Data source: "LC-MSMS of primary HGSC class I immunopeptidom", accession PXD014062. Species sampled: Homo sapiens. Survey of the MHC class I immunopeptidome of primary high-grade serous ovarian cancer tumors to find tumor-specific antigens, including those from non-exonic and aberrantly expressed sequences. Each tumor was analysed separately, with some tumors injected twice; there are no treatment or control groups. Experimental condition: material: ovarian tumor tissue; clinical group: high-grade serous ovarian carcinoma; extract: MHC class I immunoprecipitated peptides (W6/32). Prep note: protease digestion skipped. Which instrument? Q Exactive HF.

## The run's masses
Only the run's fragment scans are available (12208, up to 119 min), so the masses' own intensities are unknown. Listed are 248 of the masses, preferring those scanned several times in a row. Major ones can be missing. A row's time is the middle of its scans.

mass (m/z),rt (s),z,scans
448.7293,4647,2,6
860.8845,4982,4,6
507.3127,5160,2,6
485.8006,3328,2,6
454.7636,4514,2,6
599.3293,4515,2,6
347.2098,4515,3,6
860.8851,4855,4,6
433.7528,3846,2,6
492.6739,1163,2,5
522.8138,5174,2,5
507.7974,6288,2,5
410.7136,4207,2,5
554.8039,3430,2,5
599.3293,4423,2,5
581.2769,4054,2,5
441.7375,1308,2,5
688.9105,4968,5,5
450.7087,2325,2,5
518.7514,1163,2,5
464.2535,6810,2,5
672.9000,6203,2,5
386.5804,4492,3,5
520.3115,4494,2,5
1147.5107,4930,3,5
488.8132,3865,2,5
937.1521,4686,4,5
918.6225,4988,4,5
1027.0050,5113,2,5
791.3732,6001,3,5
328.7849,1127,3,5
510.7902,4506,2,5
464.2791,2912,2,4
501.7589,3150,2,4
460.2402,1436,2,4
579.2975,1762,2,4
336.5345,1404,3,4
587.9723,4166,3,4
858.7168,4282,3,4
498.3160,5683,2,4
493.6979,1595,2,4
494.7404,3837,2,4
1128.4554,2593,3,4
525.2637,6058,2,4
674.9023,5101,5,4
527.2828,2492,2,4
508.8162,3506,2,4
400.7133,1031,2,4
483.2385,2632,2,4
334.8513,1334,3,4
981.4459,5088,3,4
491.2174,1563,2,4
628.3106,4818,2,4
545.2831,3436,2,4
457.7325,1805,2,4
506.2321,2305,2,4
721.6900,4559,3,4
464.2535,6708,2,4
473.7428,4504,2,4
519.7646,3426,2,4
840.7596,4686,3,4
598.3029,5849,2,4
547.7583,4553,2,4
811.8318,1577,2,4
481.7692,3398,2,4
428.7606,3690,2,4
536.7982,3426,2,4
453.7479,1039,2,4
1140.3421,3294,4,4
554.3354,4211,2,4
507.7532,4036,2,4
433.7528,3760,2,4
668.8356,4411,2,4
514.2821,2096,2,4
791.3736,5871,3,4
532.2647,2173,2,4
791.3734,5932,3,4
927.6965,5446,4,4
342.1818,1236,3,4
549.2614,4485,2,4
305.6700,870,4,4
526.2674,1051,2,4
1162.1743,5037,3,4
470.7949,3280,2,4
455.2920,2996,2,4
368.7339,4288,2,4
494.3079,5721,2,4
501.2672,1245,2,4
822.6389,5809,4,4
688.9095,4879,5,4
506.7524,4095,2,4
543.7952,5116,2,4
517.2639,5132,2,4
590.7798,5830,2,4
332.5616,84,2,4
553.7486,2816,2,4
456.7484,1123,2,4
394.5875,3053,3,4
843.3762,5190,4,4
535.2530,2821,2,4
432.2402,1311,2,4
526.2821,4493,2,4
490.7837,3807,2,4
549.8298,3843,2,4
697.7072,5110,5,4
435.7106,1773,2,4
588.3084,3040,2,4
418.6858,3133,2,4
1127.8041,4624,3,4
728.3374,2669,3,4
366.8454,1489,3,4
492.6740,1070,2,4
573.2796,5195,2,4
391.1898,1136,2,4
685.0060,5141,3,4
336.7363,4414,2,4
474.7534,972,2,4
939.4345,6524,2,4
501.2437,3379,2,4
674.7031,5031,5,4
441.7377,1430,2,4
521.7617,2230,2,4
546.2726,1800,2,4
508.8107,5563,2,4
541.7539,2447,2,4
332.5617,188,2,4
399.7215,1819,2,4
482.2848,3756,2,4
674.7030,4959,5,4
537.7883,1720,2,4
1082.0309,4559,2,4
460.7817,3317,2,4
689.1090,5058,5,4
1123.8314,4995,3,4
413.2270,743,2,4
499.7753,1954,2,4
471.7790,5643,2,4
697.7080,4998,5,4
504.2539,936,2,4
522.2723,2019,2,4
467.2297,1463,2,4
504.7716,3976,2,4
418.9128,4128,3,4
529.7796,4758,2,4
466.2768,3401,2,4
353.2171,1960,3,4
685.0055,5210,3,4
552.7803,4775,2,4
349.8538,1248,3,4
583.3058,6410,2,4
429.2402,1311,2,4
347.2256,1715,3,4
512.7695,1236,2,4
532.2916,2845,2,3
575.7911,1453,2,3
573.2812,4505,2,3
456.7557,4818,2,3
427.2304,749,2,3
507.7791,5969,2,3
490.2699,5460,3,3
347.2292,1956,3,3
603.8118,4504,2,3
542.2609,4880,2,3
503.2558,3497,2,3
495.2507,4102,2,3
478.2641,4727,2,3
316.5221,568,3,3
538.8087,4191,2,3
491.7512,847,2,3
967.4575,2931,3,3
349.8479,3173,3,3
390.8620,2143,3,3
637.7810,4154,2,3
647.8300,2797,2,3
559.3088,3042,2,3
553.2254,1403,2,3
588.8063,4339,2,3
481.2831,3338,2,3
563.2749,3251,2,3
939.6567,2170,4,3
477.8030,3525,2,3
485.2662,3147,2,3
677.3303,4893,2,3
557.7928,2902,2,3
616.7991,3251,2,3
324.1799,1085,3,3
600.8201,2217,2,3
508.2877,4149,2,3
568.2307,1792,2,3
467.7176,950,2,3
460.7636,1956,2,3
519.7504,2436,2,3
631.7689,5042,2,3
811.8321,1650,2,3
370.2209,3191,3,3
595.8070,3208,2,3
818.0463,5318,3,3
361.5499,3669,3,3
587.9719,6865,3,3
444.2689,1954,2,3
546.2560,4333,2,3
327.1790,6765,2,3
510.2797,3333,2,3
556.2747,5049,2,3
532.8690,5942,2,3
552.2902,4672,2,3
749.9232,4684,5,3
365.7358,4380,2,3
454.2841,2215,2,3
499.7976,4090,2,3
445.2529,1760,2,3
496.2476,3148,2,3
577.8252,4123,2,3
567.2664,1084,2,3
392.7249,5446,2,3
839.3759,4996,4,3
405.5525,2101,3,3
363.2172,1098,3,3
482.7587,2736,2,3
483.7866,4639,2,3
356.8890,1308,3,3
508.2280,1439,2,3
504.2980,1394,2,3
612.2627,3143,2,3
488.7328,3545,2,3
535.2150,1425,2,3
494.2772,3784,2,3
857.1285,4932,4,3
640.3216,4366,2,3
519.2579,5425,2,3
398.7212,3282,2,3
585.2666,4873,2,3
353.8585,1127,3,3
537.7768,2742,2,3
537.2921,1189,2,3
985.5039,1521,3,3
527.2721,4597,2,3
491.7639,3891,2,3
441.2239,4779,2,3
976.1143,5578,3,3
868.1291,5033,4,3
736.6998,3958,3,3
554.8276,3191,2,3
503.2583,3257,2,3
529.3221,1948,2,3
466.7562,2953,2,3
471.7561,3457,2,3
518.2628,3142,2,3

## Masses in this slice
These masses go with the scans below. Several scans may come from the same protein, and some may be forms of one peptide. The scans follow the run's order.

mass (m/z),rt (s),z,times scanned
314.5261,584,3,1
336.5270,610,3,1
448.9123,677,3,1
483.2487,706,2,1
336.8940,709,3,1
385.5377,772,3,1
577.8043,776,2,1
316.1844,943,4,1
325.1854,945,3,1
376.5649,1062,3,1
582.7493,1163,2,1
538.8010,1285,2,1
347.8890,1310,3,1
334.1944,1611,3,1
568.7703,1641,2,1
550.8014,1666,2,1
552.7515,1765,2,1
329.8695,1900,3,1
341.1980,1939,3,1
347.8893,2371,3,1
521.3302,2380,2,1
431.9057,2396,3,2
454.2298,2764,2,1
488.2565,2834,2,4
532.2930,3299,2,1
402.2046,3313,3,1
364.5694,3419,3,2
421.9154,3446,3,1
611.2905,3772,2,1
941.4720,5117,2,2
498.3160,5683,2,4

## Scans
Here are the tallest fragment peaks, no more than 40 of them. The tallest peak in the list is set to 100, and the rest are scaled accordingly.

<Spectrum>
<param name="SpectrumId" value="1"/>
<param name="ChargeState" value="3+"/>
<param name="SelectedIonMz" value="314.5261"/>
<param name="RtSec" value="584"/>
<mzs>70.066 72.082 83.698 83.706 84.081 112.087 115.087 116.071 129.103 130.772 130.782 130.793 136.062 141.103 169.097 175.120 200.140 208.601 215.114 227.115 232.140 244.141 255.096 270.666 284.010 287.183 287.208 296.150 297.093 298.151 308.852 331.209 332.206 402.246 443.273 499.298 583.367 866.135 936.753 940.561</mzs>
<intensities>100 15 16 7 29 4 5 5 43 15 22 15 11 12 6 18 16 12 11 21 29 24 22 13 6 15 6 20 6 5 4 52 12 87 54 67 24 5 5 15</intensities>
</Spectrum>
Rank 1: SRAKPAVGR
Match confidence: almost certain
Source protein: Intraflagellar transport protein 56 (IFT56, A0AVF1)
Annotation: 70.066 -> immonium P, 72.082 -> immonium V, 84.081 -> immonium K-NH3, 112.087 -> immonium R-NH3, 141.103 -> int PA-CO, 169.097 -> int PA, 175.120 -> y1, 200.140 -> int AK, 215.114 -> y2-NH3, 227.115 -> b2-NH3, 232.140 -> y2, 244.141 -> b2, 270.666 -> b5++, 287.183 -> a3, 298.151 -> b3-NH3, 308.852 -> p-NH3+++, 331.209 -> y3, 402.246 -> y4, 443.273 -> b4, 499.298 -> y5

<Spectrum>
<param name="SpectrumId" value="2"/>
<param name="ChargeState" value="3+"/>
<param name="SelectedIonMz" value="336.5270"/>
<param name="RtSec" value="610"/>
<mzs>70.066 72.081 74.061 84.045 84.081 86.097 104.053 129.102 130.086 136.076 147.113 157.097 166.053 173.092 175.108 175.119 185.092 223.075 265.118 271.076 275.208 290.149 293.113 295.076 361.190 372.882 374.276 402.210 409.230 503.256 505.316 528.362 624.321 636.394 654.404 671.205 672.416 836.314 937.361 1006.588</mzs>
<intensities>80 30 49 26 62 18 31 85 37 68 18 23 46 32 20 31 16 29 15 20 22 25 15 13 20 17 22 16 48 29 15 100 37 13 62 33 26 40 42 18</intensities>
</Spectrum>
Rank 1: SRGTTMVKK
Match confidence: almost certain
Source protein: RNA polymerase-associated protein RTF1 homolog (RTF1, Q92541)
Annotation: 72.081 -> immonium V, 74.061 -> y1++, 84.081 -> immonium K-NH3, 104.053 -> immonium M, 129.102 -> y1-H2O, 130.086 -> y1-NH3, 147.113 -> y1, 275.208 -> y2, 374.276 -> y3, 402.210 -> b4, 503.256 -> b5, 505.316 -> y4

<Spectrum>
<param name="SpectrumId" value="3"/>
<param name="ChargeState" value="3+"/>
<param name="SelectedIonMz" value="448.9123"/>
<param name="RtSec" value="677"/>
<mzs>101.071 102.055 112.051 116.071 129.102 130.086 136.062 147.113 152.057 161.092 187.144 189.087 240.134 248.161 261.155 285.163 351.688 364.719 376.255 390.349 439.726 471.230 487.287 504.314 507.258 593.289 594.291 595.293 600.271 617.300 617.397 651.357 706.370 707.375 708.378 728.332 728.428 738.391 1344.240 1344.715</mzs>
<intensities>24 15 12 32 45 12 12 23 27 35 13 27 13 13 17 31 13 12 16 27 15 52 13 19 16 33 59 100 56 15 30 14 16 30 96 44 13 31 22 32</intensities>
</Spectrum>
Rank 1: ARQDEQLQKTK
Match confidence: almost certain
Source protein: Clathrin light chain A (CLTA, P09496)
Annotation: 101.071 -> immonium Q, 102.055 -> immonium E, 116.071 -> y2-NH3++, 129.102 -> y1-H2O, 130.086 -> y1-NH3, 147.113 -> y1, 248.161 -> y2, 364.719 -> y6-NH3++, 376.255 -> y3, 471.230 -> b4, 487.287 -> y4-NH3, 504.314 -> y4, 600.271 -> b5, 617.397 -> y5, 728.332 -> b6, 728.428 -> y6-NH3, 1344.715 -> p

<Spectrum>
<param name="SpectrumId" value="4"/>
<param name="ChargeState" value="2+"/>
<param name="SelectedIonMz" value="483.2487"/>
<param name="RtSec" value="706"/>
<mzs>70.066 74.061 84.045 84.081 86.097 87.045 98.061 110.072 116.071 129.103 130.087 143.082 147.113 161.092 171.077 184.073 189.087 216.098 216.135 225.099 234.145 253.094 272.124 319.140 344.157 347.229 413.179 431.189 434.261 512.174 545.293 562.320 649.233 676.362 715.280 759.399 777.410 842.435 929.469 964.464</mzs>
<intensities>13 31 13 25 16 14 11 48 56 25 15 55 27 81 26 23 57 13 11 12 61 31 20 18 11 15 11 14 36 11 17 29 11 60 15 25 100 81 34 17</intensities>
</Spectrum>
Rank 1: STTNQSISK
Match confidence: almost certain
Source protein: ER degradation-enhancing alpha-mannosidase-like protein 3 (EDEM3, Q9BZQ6)
Annotation: 74.061 -> immonium T, 84.045 -> immonium Q-NH3, 84.081 -> immonium K-NH3, 86.097 -> immonium L/I, 129.103 -> y1-H2O, 130.087 -> y1-NH3, 147.113 -> y1, 161.092 -> a2, 171.077 -> b2-H2O, 189.087 -> b2, 216.098 -> int TN, 216.135 -> y2-H2O, 234.145 -> y2, 272.124 -> b3-H2O, 344.157 -> int TNQ, 347.229 -> y3, 431.189 -> int TNQS, 434.261 -> y4, 545.293 -> y5-NH3, 562.320 -> y5, 676.362 -> y6, 759.399 -> y7-H2O, 777.410 -> y7

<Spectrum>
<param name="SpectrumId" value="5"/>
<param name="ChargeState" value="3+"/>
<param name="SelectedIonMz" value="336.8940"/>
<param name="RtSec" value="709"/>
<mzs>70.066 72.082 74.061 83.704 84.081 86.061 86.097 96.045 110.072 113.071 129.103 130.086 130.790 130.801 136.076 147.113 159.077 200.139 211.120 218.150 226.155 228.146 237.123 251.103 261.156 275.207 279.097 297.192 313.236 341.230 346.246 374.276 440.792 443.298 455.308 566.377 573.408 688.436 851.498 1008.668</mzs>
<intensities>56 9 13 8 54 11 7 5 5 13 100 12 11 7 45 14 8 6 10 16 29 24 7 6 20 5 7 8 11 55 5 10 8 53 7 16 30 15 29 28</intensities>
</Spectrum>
Rank 1: ARLPKPKAK
Match confidence: almost certain
Source protein: Protein THEMIS2 (THEMIS2, Q5TEJ8)
Annotation: 70.066 -> immonium P, 74.061 -> y1++, 84.081 -> immonium K-NH3, 86.097 -> immonium L/I, 129.103 -> y1-H2O, 130.086 -> y1-NH3, 147.113 -> y1, 200.139 -> y2-H2O, 211.120 -> b2-NH3, 218.150 -> y2, 228.146 -> b2, 297.192 -> int PKA, 313.236 -> a3, 341.230 -> b3, 346.246 -> y3, 443.298 -> y4, 566.377 -> b5, 1008.668 -> p
Probably co-isolated: GTYDAKVKK (3+), giving 159.077 -> b2, 275.207 -> y2, 374.276 -> y3, 573.408 -> y5, 688.436 -> y6, 851.498 -> y7

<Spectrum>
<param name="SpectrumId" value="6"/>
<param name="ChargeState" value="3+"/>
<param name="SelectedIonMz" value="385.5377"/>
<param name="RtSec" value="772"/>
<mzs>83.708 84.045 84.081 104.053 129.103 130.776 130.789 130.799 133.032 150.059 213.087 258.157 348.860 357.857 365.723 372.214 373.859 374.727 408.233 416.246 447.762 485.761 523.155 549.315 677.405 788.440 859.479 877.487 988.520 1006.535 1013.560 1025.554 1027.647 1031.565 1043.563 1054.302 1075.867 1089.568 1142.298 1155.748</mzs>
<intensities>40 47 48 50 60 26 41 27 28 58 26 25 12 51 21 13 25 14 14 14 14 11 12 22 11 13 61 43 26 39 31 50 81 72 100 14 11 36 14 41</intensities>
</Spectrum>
Rank 1: TRYKKAEQM
Match confidence: almost certain
Source protein: Pre-mRNA-processing factor 40 homolog A (PRPF40A, O75400)
Annotation: 84.045 -> immonium E-H2O, 84.081 -> immonium K-NH3, 104.053 -> immonium M, 150.059 -> y1, 258.157 -> b2, 365.723 -> b6-H2O++, 374.727 -> b6++, 549.315 -> b4, 677.405 -> b5, 859.479 -> b7-H2O, 877.487 -> b7, 988.520 -> b8-NH3

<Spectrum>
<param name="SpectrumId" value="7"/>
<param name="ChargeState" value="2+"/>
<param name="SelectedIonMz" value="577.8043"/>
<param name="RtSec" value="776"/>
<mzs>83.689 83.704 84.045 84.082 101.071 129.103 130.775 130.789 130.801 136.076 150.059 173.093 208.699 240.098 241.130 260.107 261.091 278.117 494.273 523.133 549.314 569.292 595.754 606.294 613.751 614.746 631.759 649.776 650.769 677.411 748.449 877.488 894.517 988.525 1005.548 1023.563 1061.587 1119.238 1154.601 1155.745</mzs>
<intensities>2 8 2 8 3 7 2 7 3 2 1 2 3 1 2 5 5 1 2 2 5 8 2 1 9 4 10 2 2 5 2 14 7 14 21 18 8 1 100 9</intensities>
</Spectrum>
The same neutral mass as scan 6, in a different charge state and at about the same time. Shared peaks include scan 6's b4, b5, b7 and y1.
Rank 1: TRYKKAEQM
Match confidence: almost certain
Source protein: Pre-mRNA-processing factor 40 homolog A (PRPF40A, O75400)
Annotation: 84.045 -> immonium E-H2O, 84.082 -> immonium K-NH3, 101.071 -> immonium Q, 136.076 -> immonium Y, 150.059 -> y1, 241.130 -> b2-NH3, 260.107 -> y2-H2O, 261.091 -> y2-NH3, 278.117 -> y2, 494.273 -> b8-H2O++, 549.314 -> b4, 569.292 -> p-NH3++, 606.294 -> y5, 677.411 -> b5, 748.449 -> b6, 877.488 -> b7, 988.525 -> b8-NH3, 1005.548 -> b8, 1154.601 -> p

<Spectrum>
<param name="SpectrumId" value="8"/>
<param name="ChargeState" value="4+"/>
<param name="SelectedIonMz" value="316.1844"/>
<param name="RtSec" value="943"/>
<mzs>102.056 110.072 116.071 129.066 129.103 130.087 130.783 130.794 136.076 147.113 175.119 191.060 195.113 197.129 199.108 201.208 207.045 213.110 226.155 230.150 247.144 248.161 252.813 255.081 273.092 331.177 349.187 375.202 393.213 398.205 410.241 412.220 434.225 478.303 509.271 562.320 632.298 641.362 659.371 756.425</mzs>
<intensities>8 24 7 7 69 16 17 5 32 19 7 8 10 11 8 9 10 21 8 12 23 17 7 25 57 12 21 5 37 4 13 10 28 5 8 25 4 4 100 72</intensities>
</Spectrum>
Rank 1: KTYIPPKGETK
Match confidence: almost certain
Source protein: High mobility group protein B1 (HMGB1, P09429) (or a close relative)
Annotation: 102.056 -> immonium E, 116.071 -> y2-NH3++, 129.103 -> y1-H2O, 130.087 -> y1-NH3, 136.076 -> immonium Y, 147.113 -> y1, 195.113 -> int PP, 226.155 -> int PK, 230.150 -> b2, 248.161 -> y2, 252.813 -> y7+++, 375.202 -> b3-H2O, 393.213 -> b3, 412.220 -> int PKGE, 434.225 -> y4, 509.271 -> int PPKGE, 562.320 -> y5, 641.362 -> y6-H2O, 659.371 -> y6, 756.425 -> y7

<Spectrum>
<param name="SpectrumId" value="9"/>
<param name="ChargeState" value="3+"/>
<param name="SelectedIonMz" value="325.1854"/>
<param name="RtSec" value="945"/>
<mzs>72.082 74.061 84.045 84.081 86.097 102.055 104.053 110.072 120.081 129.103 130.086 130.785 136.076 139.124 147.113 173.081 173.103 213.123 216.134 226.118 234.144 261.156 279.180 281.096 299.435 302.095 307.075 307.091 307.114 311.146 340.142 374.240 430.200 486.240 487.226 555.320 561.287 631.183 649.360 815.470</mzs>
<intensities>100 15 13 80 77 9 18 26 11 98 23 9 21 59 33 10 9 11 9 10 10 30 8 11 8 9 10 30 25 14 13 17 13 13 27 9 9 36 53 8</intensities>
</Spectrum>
Rank 1: SASRPTLNK
Match confidence: almost certain
Source protein: HEAT repeat-containing protein 6 (HEATR6, Q6AI08)
Annotation: 74.061 -> y1++, 84.081 -> immonium K-NH3, 86.097 -> immonium L/I, 129.103 -> y1-H2O, 130.086 -> y1-NH3, 147.113 -> y1, 261.156 -> y2, 374.240 -> y3, 815.470 -> y7

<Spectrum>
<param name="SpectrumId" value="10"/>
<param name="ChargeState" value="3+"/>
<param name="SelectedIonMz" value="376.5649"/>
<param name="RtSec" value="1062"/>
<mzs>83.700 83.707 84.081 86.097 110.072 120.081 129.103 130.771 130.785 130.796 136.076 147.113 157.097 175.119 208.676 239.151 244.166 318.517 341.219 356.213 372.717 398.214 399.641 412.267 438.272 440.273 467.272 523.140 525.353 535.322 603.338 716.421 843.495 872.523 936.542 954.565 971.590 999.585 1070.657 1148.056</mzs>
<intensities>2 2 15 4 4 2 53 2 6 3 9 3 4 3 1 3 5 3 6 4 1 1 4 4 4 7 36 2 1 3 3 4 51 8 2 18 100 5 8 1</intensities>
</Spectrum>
Rank 1: GVVRIYHRK
Match confidence: almost certain
Source protein: Double-strand-break repair protein rad21 homolog (RAD21, O60216)
Annotation: 84.081 -> immonium K-NH3, 86.097 -> immonium L/I, 110.072 -> immonium H, 129.103 -> a2, 136.076 -> immonium Y, 147.113 -> y1, 157.097 -> b2, 412.267 -> b4, 440.273 -> y3, 525.353 -> b5, 603.338 -> y4, 716.421 -> y5, 872.523 -> y6, 954.565 -> y7-NH3, 971.590 -> y7, 1070.657 -> y8

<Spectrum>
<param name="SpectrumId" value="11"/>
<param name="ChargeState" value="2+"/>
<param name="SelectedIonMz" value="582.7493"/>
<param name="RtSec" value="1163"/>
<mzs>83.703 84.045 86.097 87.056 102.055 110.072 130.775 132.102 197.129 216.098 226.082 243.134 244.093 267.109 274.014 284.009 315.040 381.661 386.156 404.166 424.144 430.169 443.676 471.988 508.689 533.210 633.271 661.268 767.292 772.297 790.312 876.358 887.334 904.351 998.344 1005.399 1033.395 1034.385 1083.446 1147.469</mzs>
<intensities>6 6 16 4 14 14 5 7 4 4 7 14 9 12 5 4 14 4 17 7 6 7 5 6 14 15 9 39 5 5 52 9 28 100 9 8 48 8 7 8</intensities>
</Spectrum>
Rank 1: HEHEQENEL
Match confidence: almost certain
Source protein: Serine/threonine-protein kinase TAO3 (TAOK3, Q9H2K8)
Annotation: 84.045 -> immonium E-H2O, 86.097 -> immonium L/I, 87.056 -> immonium N, 102.055 -> immonium E, 110.072 -> immonium H, 132.102 -> y1, 216.098 -> int EN-CO, 226.082 -> int EN-H2O, 243.134 -> y2-H2O, 244.093 -> int EN, 267.109 -> b2, 386.156 -> b3-H2O, 404.166 -> b3, 443.676 -> b7-H2O++, 508.689 -> b8-NH3++, 533.210 -> b4, 633.271 -> a5, 661.268 -> b5, 772.297 -> b6-H2O, 790.312 -> b6, 876.358 -> a7, 887.334 -> b7-NH3, 904.351 -> b7, 1005.399 -> a8, 1033.395 -> b8

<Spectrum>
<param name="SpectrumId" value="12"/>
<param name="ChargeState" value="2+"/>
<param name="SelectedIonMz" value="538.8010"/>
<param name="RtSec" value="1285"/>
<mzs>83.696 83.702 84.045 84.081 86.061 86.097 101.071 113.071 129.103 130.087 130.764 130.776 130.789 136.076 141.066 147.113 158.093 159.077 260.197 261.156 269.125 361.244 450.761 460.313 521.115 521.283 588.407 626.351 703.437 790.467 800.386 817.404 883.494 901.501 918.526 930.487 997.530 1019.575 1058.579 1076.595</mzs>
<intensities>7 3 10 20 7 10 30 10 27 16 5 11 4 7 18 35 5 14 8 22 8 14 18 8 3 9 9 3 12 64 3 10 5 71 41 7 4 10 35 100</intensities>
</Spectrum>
Rank 1: GTQSDKVTLK
Match confidence: almost certain
Source protein: Vigilin (HDLBP, Q00341)
Annotation: 84.045 -> immonium Q-NH3, 84.081 -> immonium K-NH3, 86.097 -> immonium L/I, 101.071 -> immonium Q, 129.103 -> y1-H2O, 130.087 -> y1-NH3, 141.066 -> b2-H2O, 147.113 -> y1, 159.077 -> b2, 260.197 -> y2, 269.125 -> b3-H2O, 361.244 -> y3, 450.761 -> y8-H2O++, 460.313 -> y4, 588.407 -> y5, 703.437 -> y6, 790.467 -> y7, 800.386 -> b8-NH3, 817.404 -> b8, 901.501 -> y8-NH3, 918.526 -> y8, 930.487 -> b9, 1019.575 -> y9, 1076.595 -> p

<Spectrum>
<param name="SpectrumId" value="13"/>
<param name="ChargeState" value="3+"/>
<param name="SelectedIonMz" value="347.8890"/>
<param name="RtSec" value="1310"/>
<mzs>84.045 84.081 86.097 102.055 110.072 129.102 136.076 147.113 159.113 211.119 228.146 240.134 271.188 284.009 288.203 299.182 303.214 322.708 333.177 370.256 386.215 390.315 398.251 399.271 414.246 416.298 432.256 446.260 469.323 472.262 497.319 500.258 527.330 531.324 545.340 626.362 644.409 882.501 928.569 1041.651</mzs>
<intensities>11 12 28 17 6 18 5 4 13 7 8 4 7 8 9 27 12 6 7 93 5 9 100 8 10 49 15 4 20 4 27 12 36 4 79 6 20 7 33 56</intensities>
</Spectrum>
Rank 1: ARAVVEKRL
Match confidence: almost certain
Source protein: Protein CutA (CUTA, O60888)
Annotation: 84.045 -> immonium E-H2O, 84.081 -> immonium K-NH3, 86.097 -> immonium L/I, 102.055 -> immonium E, 211.119 -> b2-NH3, 228.146 -> b2, 271.188 -> a3, 288.203 -> y2, 299.182 -> b3, 322.708 -> y5++, 370.256 -> a4, 398.251 -> b4, 399.271 -> y3-NH3, 414.246 -> int EKR, 416.298 -> y3, 469.323 -> a5, 497.319 -> b5, 527.330 -> y4-H2O, 545.340 -> y4, 626.362 -> b6, 644.409 -> y5, 1041.651 -> p

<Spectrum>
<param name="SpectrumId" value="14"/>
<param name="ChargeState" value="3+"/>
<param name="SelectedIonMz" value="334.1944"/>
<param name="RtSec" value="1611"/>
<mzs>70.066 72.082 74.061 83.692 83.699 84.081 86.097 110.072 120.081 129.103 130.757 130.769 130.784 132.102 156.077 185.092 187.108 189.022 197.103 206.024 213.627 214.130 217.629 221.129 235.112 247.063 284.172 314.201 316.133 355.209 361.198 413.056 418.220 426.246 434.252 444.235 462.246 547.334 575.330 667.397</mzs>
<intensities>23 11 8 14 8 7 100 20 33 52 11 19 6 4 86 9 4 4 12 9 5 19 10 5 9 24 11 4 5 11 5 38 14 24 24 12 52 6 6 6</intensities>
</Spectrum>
Rank 1: GRFTIAAKH
Match confidence: almost certain
Source protein: Alpha-soluble NSF attachment protein (NAPA, P54920) (or a close relative)
Annotation: 74.061 -> immonium T, 84.081 -> immonium K-NH3, 86.097 -> immonium L/I, 110.072 -> immonium H, 120.081 -> immonium F, 156.077 -> y1, 197.103 -> b2-NH3, 213.627 -> y4++, 214.130 -> b2, 284.172 -> y2, 355.209 -> y3, 361.198 -> b3, 426.246 -> y4, 434.252 -> a4, 444.235 -> b4-H2O, 462.246 -> b4, 547.334 -> a5, 575.330 -> b5

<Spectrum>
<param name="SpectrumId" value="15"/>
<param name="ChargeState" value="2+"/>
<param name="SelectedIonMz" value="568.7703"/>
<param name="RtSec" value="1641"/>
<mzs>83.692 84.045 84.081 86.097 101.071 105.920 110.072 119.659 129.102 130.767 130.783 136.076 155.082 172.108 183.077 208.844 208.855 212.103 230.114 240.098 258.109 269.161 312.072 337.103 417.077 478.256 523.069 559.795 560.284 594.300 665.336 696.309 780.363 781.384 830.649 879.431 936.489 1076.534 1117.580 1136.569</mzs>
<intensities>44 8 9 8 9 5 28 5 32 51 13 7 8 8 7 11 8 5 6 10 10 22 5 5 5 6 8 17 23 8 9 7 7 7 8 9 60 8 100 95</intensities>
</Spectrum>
Rank 1: QEVDATSHHL
Match confidence: almost certain
Source protein: A disintegrin and metalloproteinase with thrombospondin motifs 2 (ADAMTS2, O95450)
Annotation: 84.045 -> immonium E-H2O, 86.097 -> immonium L/I, 101.071 -> a1, 110.072 -> immonium H, 230.114 -> a2, 240.098 -> b2-H2O, 258.109 -> b2, 269.161 -> y2, 594.300 -> y5, 665.336 -> y6, 780.363 -> y7, 879.431 -> y8

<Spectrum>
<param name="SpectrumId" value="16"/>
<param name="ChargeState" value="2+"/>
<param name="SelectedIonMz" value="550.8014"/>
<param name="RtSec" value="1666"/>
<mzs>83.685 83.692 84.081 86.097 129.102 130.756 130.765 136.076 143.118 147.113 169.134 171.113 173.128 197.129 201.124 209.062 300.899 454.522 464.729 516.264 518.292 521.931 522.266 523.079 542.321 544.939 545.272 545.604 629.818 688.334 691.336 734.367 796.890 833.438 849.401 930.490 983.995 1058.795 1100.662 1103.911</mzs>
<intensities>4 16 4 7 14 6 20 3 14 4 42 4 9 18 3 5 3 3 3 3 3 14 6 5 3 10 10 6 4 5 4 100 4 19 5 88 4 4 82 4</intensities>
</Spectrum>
Rank 1: AVPVSESNVAK
Match confidence: almost certain
Source protein: Protein FAM78A (FAM78A, Q5JUQ0)
Annotation: 84.081 -> immonium K-NH3, 129.102 -> y1-H2O, 143.118 -> a2, 147.113 -> y1, 169.134 -> int VP-CO, 171.113 -> b2, 197.129 -> int VP, 201.124 -> y2-NH3, 518.292 -> y5, 734.367 -> y7, 833.438 -> y8, 930.490 -> y9

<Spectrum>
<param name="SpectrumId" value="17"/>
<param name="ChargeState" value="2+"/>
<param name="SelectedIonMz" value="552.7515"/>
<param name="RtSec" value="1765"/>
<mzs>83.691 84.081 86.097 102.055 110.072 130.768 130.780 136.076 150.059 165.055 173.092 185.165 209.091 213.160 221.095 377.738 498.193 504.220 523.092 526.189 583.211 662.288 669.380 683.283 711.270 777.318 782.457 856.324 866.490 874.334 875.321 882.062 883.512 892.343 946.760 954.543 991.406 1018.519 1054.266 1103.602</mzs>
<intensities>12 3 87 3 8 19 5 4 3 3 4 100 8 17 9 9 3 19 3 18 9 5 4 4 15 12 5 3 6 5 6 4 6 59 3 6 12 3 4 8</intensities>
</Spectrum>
Rank 1: LVDDGTHGQY
Match confidence: almost certain
Source protein: Transient receptor potential cation channel subfamily M member 2 (TRPM2, O94759)
Annotation: 86.097 -> immonium L/I, 110.072 -> immonium H, 136.076 -> immonium Y, 185.165 -> a2, 213.160 -> b2, 504.220 -> y4, 662.288 -> y6, 777.318 -> y7, 874.334 -> y8-H2O, 875.321 -> y8-NH3, 892.343 -> y8, 991.406 -> y9

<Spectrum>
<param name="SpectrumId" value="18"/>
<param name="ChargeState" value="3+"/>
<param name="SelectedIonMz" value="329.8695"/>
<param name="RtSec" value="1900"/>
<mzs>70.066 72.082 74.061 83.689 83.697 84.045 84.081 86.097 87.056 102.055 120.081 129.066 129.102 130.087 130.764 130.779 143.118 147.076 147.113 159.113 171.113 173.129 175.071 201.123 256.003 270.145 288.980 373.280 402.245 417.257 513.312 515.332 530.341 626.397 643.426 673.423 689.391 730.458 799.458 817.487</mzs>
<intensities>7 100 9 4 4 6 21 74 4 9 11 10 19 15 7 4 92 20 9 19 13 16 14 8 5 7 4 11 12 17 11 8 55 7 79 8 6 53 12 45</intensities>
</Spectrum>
Rank 1: AVSSLIRNK
Match confidence: almost certain
Source protein: 5'-AMP-activated protein kinase subunit gamma-1 (PRKAG1, P54619)
Annotation: 72.082 -> immonium V, 74.061 -> y1++, 84.081 -> immonium K-NH3, 86.097 -> immonium L/I, 87.056 -> immonium N, 129.102 -> y1-H2O, 130.087 -> y1-NH3, 143.118 -> a2, 147.076 -> int SS-CO, 147.113 -> y1, 171.113 -> b2, 173.129 -> int SL-CO, 175.071 -> int SS, 201.123 -> int SL, 417.257 -> y3, 513.312 -> y4-NH3, 530.341 -> y4, 626.397 -> y5-NH3, 643.426 -> y5, 730.458 -> y6, 817.487 -> y7

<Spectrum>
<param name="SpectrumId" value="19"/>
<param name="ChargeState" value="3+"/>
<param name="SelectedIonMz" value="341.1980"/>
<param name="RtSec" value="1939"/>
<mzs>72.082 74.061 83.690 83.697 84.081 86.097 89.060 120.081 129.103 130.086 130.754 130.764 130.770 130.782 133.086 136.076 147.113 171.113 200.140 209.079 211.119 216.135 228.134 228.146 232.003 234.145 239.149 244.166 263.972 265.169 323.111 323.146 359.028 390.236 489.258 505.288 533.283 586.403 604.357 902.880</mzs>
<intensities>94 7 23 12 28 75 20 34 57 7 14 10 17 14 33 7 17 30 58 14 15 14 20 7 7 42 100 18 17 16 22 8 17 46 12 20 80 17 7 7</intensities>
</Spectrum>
Rank 1: ARFTGVGVSK
Match confidence: almost certain
Source protein: Serine/threonine-protein kinase tousled-like 2 (TLK2, Q86UE8)
Annotation: 72.082 -> immonium V, 74.061 -> y1++, 84.081 -> immonium K-NH3, 120.081 -> immonium F, 129.103 -> y1-H2O, 130.086 -> y1-NH3, 147.113 -> y1, 211.119 -> b2-NH3, 216.135 -> y2-H2O, 228.146 -> b2, 234.145 -> y2, 390.236 -> y4, 505.288 -> a5, 533.283 -> b5

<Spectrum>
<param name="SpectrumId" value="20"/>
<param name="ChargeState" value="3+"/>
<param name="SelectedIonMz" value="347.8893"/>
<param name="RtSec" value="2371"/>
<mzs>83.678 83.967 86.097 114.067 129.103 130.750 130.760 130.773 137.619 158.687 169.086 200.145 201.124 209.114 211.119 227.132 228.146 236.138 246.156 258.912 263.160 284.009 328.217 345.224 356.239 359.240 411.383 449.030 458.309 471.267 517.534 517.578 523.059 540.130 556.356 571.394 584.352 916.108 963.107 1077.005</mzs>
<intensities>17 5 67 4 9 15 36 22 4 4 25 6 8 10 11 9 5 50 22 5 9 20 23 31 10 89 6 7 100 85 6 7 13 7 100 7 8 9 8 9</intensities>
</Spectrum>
Rank 1: ARKDIVARL
Match confidence: almost certain
Source protein: Vigilin (HDLBP, Q00341)
Annotation: 86.097 -> immonium L/I, 211.119 -> b2-NH3, 227.132 -> b4-H2O++, 228.146 -> b2, 236.138 -> b4++, 356.239 -> b3, 359.240 -> y3, 458.309 -> y4, 471.267 -> b4, 556.356 -> a5, 571.394 -> y5, 584.352 -> b5

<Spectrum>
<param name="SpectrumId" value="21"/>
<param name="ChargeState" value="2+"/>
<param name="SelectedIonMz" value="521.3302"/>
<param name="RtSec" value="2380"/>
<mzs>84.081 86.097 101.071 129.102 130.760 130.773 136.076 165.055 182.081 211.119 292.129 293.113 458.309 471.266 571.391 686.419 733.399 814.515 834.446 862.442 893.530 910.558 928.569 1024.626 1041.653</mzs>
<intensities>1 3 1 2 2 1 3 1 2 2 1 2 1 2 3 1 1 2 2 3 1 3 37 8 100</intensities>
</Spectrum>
The same neutral mass as scan 20, in a different charge state and at about the same time. Shared peaks include scan 20's b4, y4 and y5.
Rank 1: ARKDIVARL
Match confidence: highly likely
Source protein: Vigilin (HDLBP, Q00341)
Annotation: 84.081 -> immonium K-NH3, 86.097 -> immonium L/I, 211.119 -> b2-NH3, 458.309 -> y4, 471.266 -> b4, 571.391 -> y5, 686.419 -> y6, 814.515 -> y7, 893.530 -> b8-NH3, 910.558 -> b8, 1041.653 -> p

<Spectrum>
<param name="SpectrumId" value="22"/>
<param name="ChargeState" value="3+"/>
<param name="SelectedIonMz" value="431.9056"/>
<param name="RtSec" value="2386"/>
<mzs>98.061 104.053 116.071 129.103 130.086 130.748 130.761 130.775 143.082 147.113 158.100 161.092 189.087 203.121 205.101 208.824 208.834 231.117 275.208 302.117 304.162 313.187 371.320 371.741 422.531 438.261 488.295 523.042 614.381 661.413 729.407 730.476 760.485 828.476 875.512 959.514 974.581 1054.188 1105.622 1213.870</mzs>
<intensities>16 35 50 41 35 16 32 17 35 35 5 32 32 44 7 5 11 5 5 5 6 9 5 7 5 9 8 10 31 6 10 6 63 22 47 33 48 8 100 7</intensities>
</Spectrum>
Rank 1: STMVDVRVMKK
Match confidence: almost certain
Source protein: Transcriptional regulator ATRX (ATRX, P46100)
Annotation: 104.053 -> immonium M, 129.103 -> y1-H2O, 130.086 -> y1-NH3, 147.113 -> y1, 161.092 -> a2, 189.087 -> b2, 203.121 -> int MV-CO, 231.117 -> int MV, 275.208 -> y2, 302.117 -> b3-H2O, 438.261 -> y7++, 488.295 -> y4-NH3, 661.413 -> y5, 760.485 -> y6, 875.512 -> y7, 974.581 -> y8, 1105.622 -> y9

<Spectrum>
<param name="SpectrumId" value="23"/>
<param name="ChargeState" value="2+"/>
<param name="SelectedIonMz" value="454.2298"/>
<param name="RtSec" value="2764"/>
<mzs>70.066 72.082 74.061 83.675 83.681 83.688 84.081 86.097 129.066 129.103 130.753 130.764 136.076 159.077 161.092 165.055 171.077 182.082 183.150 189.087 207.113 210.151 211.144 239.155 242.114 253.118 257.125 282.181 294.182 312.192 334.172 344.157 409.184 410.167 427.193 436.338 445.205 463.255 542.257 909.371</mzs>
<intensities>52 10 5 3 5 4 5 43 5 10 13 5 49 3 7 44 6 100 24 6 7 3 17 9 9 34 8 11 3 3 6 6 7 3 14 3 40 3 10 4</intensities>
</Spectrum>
Rank 1: TSAGQPLAY
Match confidence: almost certain
Source protein: Protein EVI2B (EVI2B, P34910)
Annotation: 70.066 -> immonium P, 74.061 -> a1, 86.097 -> immonium L/I, 129.066 -> int AG, 136.076 -> immonium Y, 159.077 -> int SA, 161.092 -> a2, 171.077 -> b2-H2O, 182.082 -> y1, 183.150 -> int PL-CO, 189.087 -> b2, 211.144 -> int PL, 242.114 -> b3-H2O, 253.118 -> y2, 257.125 -> int AGQ, 282.181 -> int PLA, 344.157 -> int SAGQ, 427.193 -> b5-H2O, 445.205 -> b5, 463.255 -> y4, 542.257 -> b6

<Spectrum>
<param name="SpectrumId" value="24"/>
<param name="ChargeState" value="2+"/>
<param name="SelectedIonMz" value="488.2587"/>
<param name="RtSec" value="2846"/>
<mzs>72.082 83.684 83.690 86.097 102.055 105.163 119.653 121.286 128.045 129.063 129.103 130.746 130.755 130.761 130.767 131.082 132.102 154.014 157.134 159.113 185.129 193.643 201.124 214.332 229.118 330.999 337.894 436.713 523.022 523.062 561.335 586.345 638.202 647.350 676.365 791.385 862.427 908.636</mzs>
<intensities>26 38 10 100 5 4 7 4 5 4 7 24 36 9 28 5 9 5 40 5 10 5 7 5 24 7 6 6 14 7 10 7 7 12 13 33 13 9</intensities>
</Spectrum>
Rank 1: LADDSVRSL
Match confidence: highly likely
Source protein: Prolyl endopeptidase-like (PREPL, Q4J6C6)
Annotation: 72.082 -> immonium V, 86.097 -> immonium L/I, 132.102 -> y1, 157.134 -> a2, 185.129 -> b2, 201.124 -> y2-H2O, 561.335 -> y5, 676.365 -> y6, 791.385 -> y7, 862.427 -> y8

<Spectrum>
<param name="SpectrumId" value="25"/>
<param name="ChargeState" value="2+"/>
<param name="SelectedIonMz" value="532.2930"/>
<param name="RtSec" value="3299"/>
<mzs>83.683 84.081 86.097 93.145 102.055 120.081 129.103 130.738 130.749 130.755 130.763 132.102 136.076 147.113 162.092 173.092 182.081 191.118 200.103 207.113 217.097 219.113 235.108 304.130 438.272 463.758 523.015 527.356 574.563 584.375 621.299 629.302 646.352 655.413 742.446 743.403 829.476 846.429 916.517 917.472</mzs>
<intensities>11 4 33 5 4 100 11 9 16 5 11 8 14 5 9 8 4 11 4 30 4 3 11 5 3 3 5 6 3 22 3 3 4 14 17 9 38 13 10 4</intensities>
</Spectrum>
Rank 1: FSSSAGPGLLK
Match confidence: almost certain
Source protein: Keratin, type II cytoskeletal 7 (KRT7, P08729) (or a close relative)
Annotation: 84.081 -> immonium K-NH3, 86.097 -> immonium L/I, 120.081 -> immonium F, 129.103 -> y1-H2O, 147.113 -> y1, 207.113 -> a2, 217.097 -> b2-H2O, 235.108 -> b2, 304.130 -> b3-H2O, 527.356 -> y5, 584.375 -> y6, 655.413 -> y7, 742.446 -> y8, 829.476 -> y9, 916.517 -> y10, 917.472 -> b10

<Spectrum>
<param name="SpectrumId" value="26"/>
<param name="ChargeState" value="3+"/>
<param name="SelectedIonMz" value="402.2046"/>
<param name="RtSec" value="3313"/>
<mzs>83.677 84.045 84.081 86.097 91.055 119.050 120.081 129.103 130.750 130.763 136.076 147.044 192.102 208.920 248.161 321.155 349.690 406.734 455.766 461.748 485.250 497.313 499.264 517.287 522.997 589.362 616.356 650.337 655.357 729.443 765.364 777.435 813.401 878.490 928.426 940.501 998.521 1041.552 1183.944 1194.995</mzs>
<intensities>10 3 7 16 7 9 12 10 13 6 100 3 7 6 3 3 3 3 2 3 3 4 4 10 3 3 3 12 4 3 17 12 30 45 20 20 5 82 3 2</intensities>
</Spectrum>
Rank 1: YTERGVFFSV
Match confidence: highly likely
Source protein: Phosphatidylinositol-glycan-specific phospholipase D (GPLD1, P80108)
Annotation: 84.045 -> immonium E-H2O, 120.081 -> immonium F, 136.076 -> immonium Y, 461.748 -> y8-H2O++, 499.264 -> y4, 655.357 -> y6, 940.501 -> y8, 1041.552 -> y9

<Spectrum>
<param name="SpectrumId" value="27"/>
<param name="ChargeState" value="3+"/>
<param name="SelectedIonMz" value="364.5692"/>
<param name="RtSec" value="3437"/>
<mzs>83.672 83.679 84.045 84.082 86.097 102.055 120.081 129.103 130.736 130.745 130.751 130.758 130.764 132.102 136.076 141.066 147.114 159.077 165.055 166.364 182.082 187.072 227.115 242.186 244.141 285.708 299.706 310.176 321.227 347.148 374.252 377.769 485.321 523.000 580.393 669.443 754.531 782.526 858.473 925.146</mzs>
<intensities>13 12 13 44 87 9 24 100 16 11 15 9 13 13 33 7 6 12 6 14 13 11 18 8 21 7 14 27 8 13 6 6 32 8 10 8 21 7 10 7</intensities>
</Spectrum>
Rank 1: SRLKLAIKY
Match confidence: about even
Runners-up: SRIKLAIKY (about even)
Source protein: Short transient receptor potential channel 1 (TRPC1, P48995) (or a close relative)
Annotation for the leading candidate: 84.082 -> immonium K-NH3, 86.097 -> immonium L/I, 136.076 -> immonium Y, 182.082 -> y1, 227.115 -> b2-NH3, 244.141 -> b2, 299.706 -> b5++, 310.176 -> y2, 485.321 -> b4, 580.393 -> b5-H2O, 669.443 -> b6, 754.531 -> a7, 782.526 -> b7

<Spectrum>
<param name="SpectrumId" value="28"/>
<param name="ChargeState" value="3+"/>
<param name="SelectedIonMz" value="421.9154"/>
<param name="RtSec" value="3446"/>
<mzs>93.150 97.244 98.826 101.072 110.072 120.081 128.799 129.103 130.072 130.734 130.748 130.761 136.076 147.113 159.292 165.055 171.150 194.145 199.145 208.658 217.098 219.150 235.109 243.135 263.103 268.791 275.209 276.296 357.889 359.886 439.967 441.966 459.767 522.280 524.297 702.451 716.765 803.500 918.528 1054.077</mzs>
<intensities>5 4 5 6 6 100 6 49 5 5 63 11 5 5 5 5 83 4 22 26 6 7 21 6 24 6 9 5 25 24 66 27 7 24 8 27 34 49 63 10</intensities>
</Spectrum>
Rank 1: VVFDTSLQVKK
Match confidence: almost certain
Source protein: 5'-AMP-activated protein kinase subunit gamma-1 (PRKAG1, P54619)
Annotation: 101.072 -> immonium Q, 120.081 -> immonium F, 129.103 -> y1-H2O, 147.113 -> y1, 171.150 -> a2, 199.145 -> b2, 235.109 -> int FD-CO, 263.103 -> int FD, 275.209 -> y2, 459.767 -> y8++, 524.297 -> y9-H2O++, 702.451 -> y6, 803.500 -> y7, 918.528 -> y8

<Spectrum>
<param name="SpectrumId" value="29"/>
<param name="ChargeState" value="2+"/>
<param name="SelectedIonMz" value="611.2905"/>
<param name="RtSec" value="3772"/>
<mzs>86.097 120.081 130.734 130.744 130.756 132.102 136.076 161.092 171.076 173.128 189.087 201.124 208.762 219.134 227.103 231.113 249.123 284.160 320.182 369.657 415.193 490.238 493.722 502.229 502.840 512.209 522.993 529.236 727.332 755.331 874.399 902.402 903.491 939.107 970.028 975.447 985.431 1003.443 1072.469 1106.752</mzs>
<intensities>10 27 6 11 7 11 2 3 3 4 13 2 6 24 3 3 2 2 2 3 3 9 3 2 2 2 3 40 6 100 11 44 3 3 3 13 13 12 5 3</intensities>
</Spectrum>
Rank 1: REENPEFTSL
Match confidence: almost certain
Source protein: Protein THEMIS2 (THEMIS2, Q5TEJ8)
Annotation: 86.097 -> immonium L/I, 120.081 -> immonium F, 132.102 -> y1, 161.092 -> int TS-CO, 171.076 -> int TS-H2O, 189.087 -> int TS, 201.124 -> y2-H2O, 219.134 -> y2, 227.103 -> int PE, 231.113 -> int FT-H2O, 249.123 -> int FT, 320.182 -> y3, 369.657 -> b6-NH3++, 415.193 -> b3, 502.229 -> b8++, 512.209 -> b4-NH3, 529.236 -> b4, 727.332 -> a6, 755.331 -> b6, 874.399 -> a7, 902.402 -> b7, 975.447 -> a8, 985.431 -> b8-H2O, 1003.443 -> b8, 1072.469 -> b9-H2O

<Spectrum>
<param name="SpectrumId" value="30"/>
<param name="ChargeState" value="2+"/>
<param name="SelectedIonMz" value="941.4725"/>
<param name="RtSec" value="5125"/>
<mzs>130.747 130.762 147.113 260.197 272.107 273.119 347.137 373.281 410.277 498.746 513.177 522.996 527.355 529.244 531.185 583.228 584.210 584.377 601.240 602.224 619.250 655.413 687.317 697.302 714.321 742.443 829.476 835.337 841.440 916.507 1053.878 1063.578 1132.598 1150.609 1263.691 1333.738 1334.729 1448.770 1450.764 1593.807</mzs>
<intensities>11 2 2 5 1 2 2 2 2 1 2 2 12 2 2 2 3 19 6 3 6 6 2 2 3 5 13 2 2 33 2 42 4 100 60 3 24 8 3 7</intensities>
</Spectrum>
Relative to scan 25, the neutral mass is about 818.36 Da heavier. Recurring here: that scan's y1, y5, y6, y7, y8, y9 and y10.
Rank 1: GTMGSNALSFSSSAGPGLLK
Match confidence: almost certain
Source protein: Keratin, type II cytoskeletal 7 (KRT7, P08729) (or a close relative)
Annotation: 147.113 -> y1, 260.197 -> y2, 272.107 -> b3-H2O, 273.119 -> int SNA, 347.137 -> b4, 373.281 -> y3, 527.355 -> y5, 531.185 -> b6-NH3, 584.377 -> y6, 601.240 -> b7-H2O, 602.224 -> b7-NH3, 619.250 -> b7, 655.413 -> y7, 714.321 -> b8-H2O, 742.443 -> y8, 829.476 -> y9, 916.507 -> y10, 1063.578 -> y11, 1132.598 -> y12-H2O, 1150.609 -> y12, 1263.691 -> y13, 1334.729 -> y14, 1448.770 -> y15

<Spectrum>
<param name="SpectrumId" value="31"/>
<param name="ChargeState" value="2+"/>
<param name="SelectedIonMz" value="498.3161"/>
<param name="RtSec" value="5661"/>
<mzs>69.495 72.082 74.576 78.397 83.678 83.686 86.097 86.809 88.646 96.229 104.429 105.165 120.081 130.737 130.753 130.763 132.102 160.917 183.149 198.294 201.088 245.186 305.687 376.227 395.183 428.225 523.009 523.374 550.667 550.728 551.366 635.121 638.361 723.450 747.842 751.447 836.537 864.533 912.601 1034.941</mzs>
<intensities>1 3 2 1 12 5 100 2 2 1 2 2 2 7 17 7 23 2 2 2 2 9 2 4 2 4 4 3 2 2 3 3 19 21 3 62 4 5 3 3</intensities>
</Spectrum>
Rank 1: AEARPLLIL
Match confidence: almost certain
Source protein: Collagen alpha-2(V) chain (COL5A2, P05997)
Annotation: 86.097 -> immonium L/I, 132.102 -> y1, 201.088 -> b2, 245.186 -> y2, 376.227 -> b7++, 428.225 -> b4, 638.361 -> b6, 723.450 -> a7, 751.447 -> b7, 836.537 -> a8, 864.533 -> b8

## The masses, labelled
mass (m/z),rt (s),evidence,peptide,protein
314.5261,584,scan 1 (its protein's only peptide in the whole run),SRAKPAVGR,IFT56 (rests on one peptide)
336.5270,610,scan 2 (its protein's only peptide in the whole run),SRGTTMVKK,RTF1 (rests on one peptide)
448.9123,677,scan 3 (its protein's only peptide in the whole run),ARQDEQLQKTK,CLTA (rests on one peptide)
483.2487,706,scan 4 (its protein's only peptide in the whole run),STTNQSISK,EDEM3 (rests on one peptide)
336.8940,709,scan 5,ARLPKPKAK,THEMIS2
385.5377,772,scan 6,TRYKKAEQM,PRPF40A
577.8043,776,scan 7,TRYKKAEQM,PRPF40A
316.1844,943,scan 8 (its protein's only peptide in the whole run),KTYIPPKGETK,HMGB1 (or a close relative) (rests on one peptide)
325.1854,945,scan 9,SASRPTLNK,HEATR6
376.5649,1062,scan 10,GVVRIYHRK,RAD21
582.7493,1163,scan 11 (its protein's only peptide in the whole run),HEHEQENEL,TAOK3 (rests on one peptide)
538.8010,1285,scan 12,GTQSDKVTLK,HDLBP
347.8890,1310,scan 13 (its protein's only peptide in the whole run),ARAVVEKRL,CUTA (rests on one peptide)
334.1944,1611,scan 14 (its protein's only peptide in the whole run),GRFTIAAKH,NAPA (or a close relative) (rests on one peptide)
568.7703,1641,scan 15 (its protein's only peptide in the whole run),QEVDATSHHL,ADAMTS2 (rests on one peptide)
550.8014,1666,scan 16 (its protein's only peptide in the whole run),AVPVSESNVAK,FAM78A (rests on one peptide)
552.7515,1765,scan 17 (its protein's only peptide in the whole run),LVDDGTHGQY,TRPM2 (rests on one peptide)
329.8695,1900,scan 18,AVSSLIRNK,PRKAG1
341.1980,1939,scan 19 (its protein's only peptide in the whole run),ARFTGVGVSK,TLK2 (rests on one peptide)
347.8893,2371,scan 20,ARKDIVARL,HDLBP
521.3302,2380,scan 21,ARKDIVARL,HDLBP
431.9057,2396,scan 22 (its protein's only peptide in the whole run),STMVDVRVMKK,ATRX (rests on one peptide)
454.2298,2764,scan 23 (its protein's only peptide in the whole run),TSAGQPLAY,EVI2B (rests on one peptide)
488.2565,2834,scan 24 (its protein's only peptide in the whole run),LADDSVRSL,PREPL (rests on one peptide)
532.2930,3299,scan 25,FSSSAGPGLLK,KRT7 (or a close relative)
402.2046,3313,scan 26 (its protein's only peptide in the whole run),YTERGVFFSV,GPLD1 (rests on one peptide)
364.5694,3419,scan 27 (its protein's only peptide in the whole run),SRLKLAIKY (I or L uncertain),TRPC1 (or a close relative) (rests on one peptide)
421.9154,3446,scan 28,VVFDTSLQVKK,PRKAG1
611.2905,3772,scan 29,REENPEFTSL,THEMIS2
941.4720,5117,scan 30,GTMGSNALSFSSSAGPGLLK,KRT7 (or a close relative)
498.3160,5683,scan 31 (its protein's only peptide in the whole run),AEARPLLIL,COL5A2 (rests on one peptide)

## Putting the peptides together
- Scans 5 and 29: 2 peptides of Protein THEMIS2 (THEMIS2, Q5TEJ8). These scans cover residues 359-368 and 584-592 of its 643 residues.
- Scans 12, 20 and 21: 2 peptides of Vigilin (HDLBP, Q00341). These scans cover residues 139-147 and 841-850 of its 1268 residues.
- Scans 18 and 28: 2 peptides of 5'-AMP-activated protein kinase subunit gamma-1 (PRKAG1, P54619). These scans cover residues 49-59 and 141-149 of its 331 residues.
- Scans 25 and 30: 2 peptides of Keratin, type II cytoskeletal 7 (KRT7, P08729). These scans cover residues 434-453 of its 469 residues.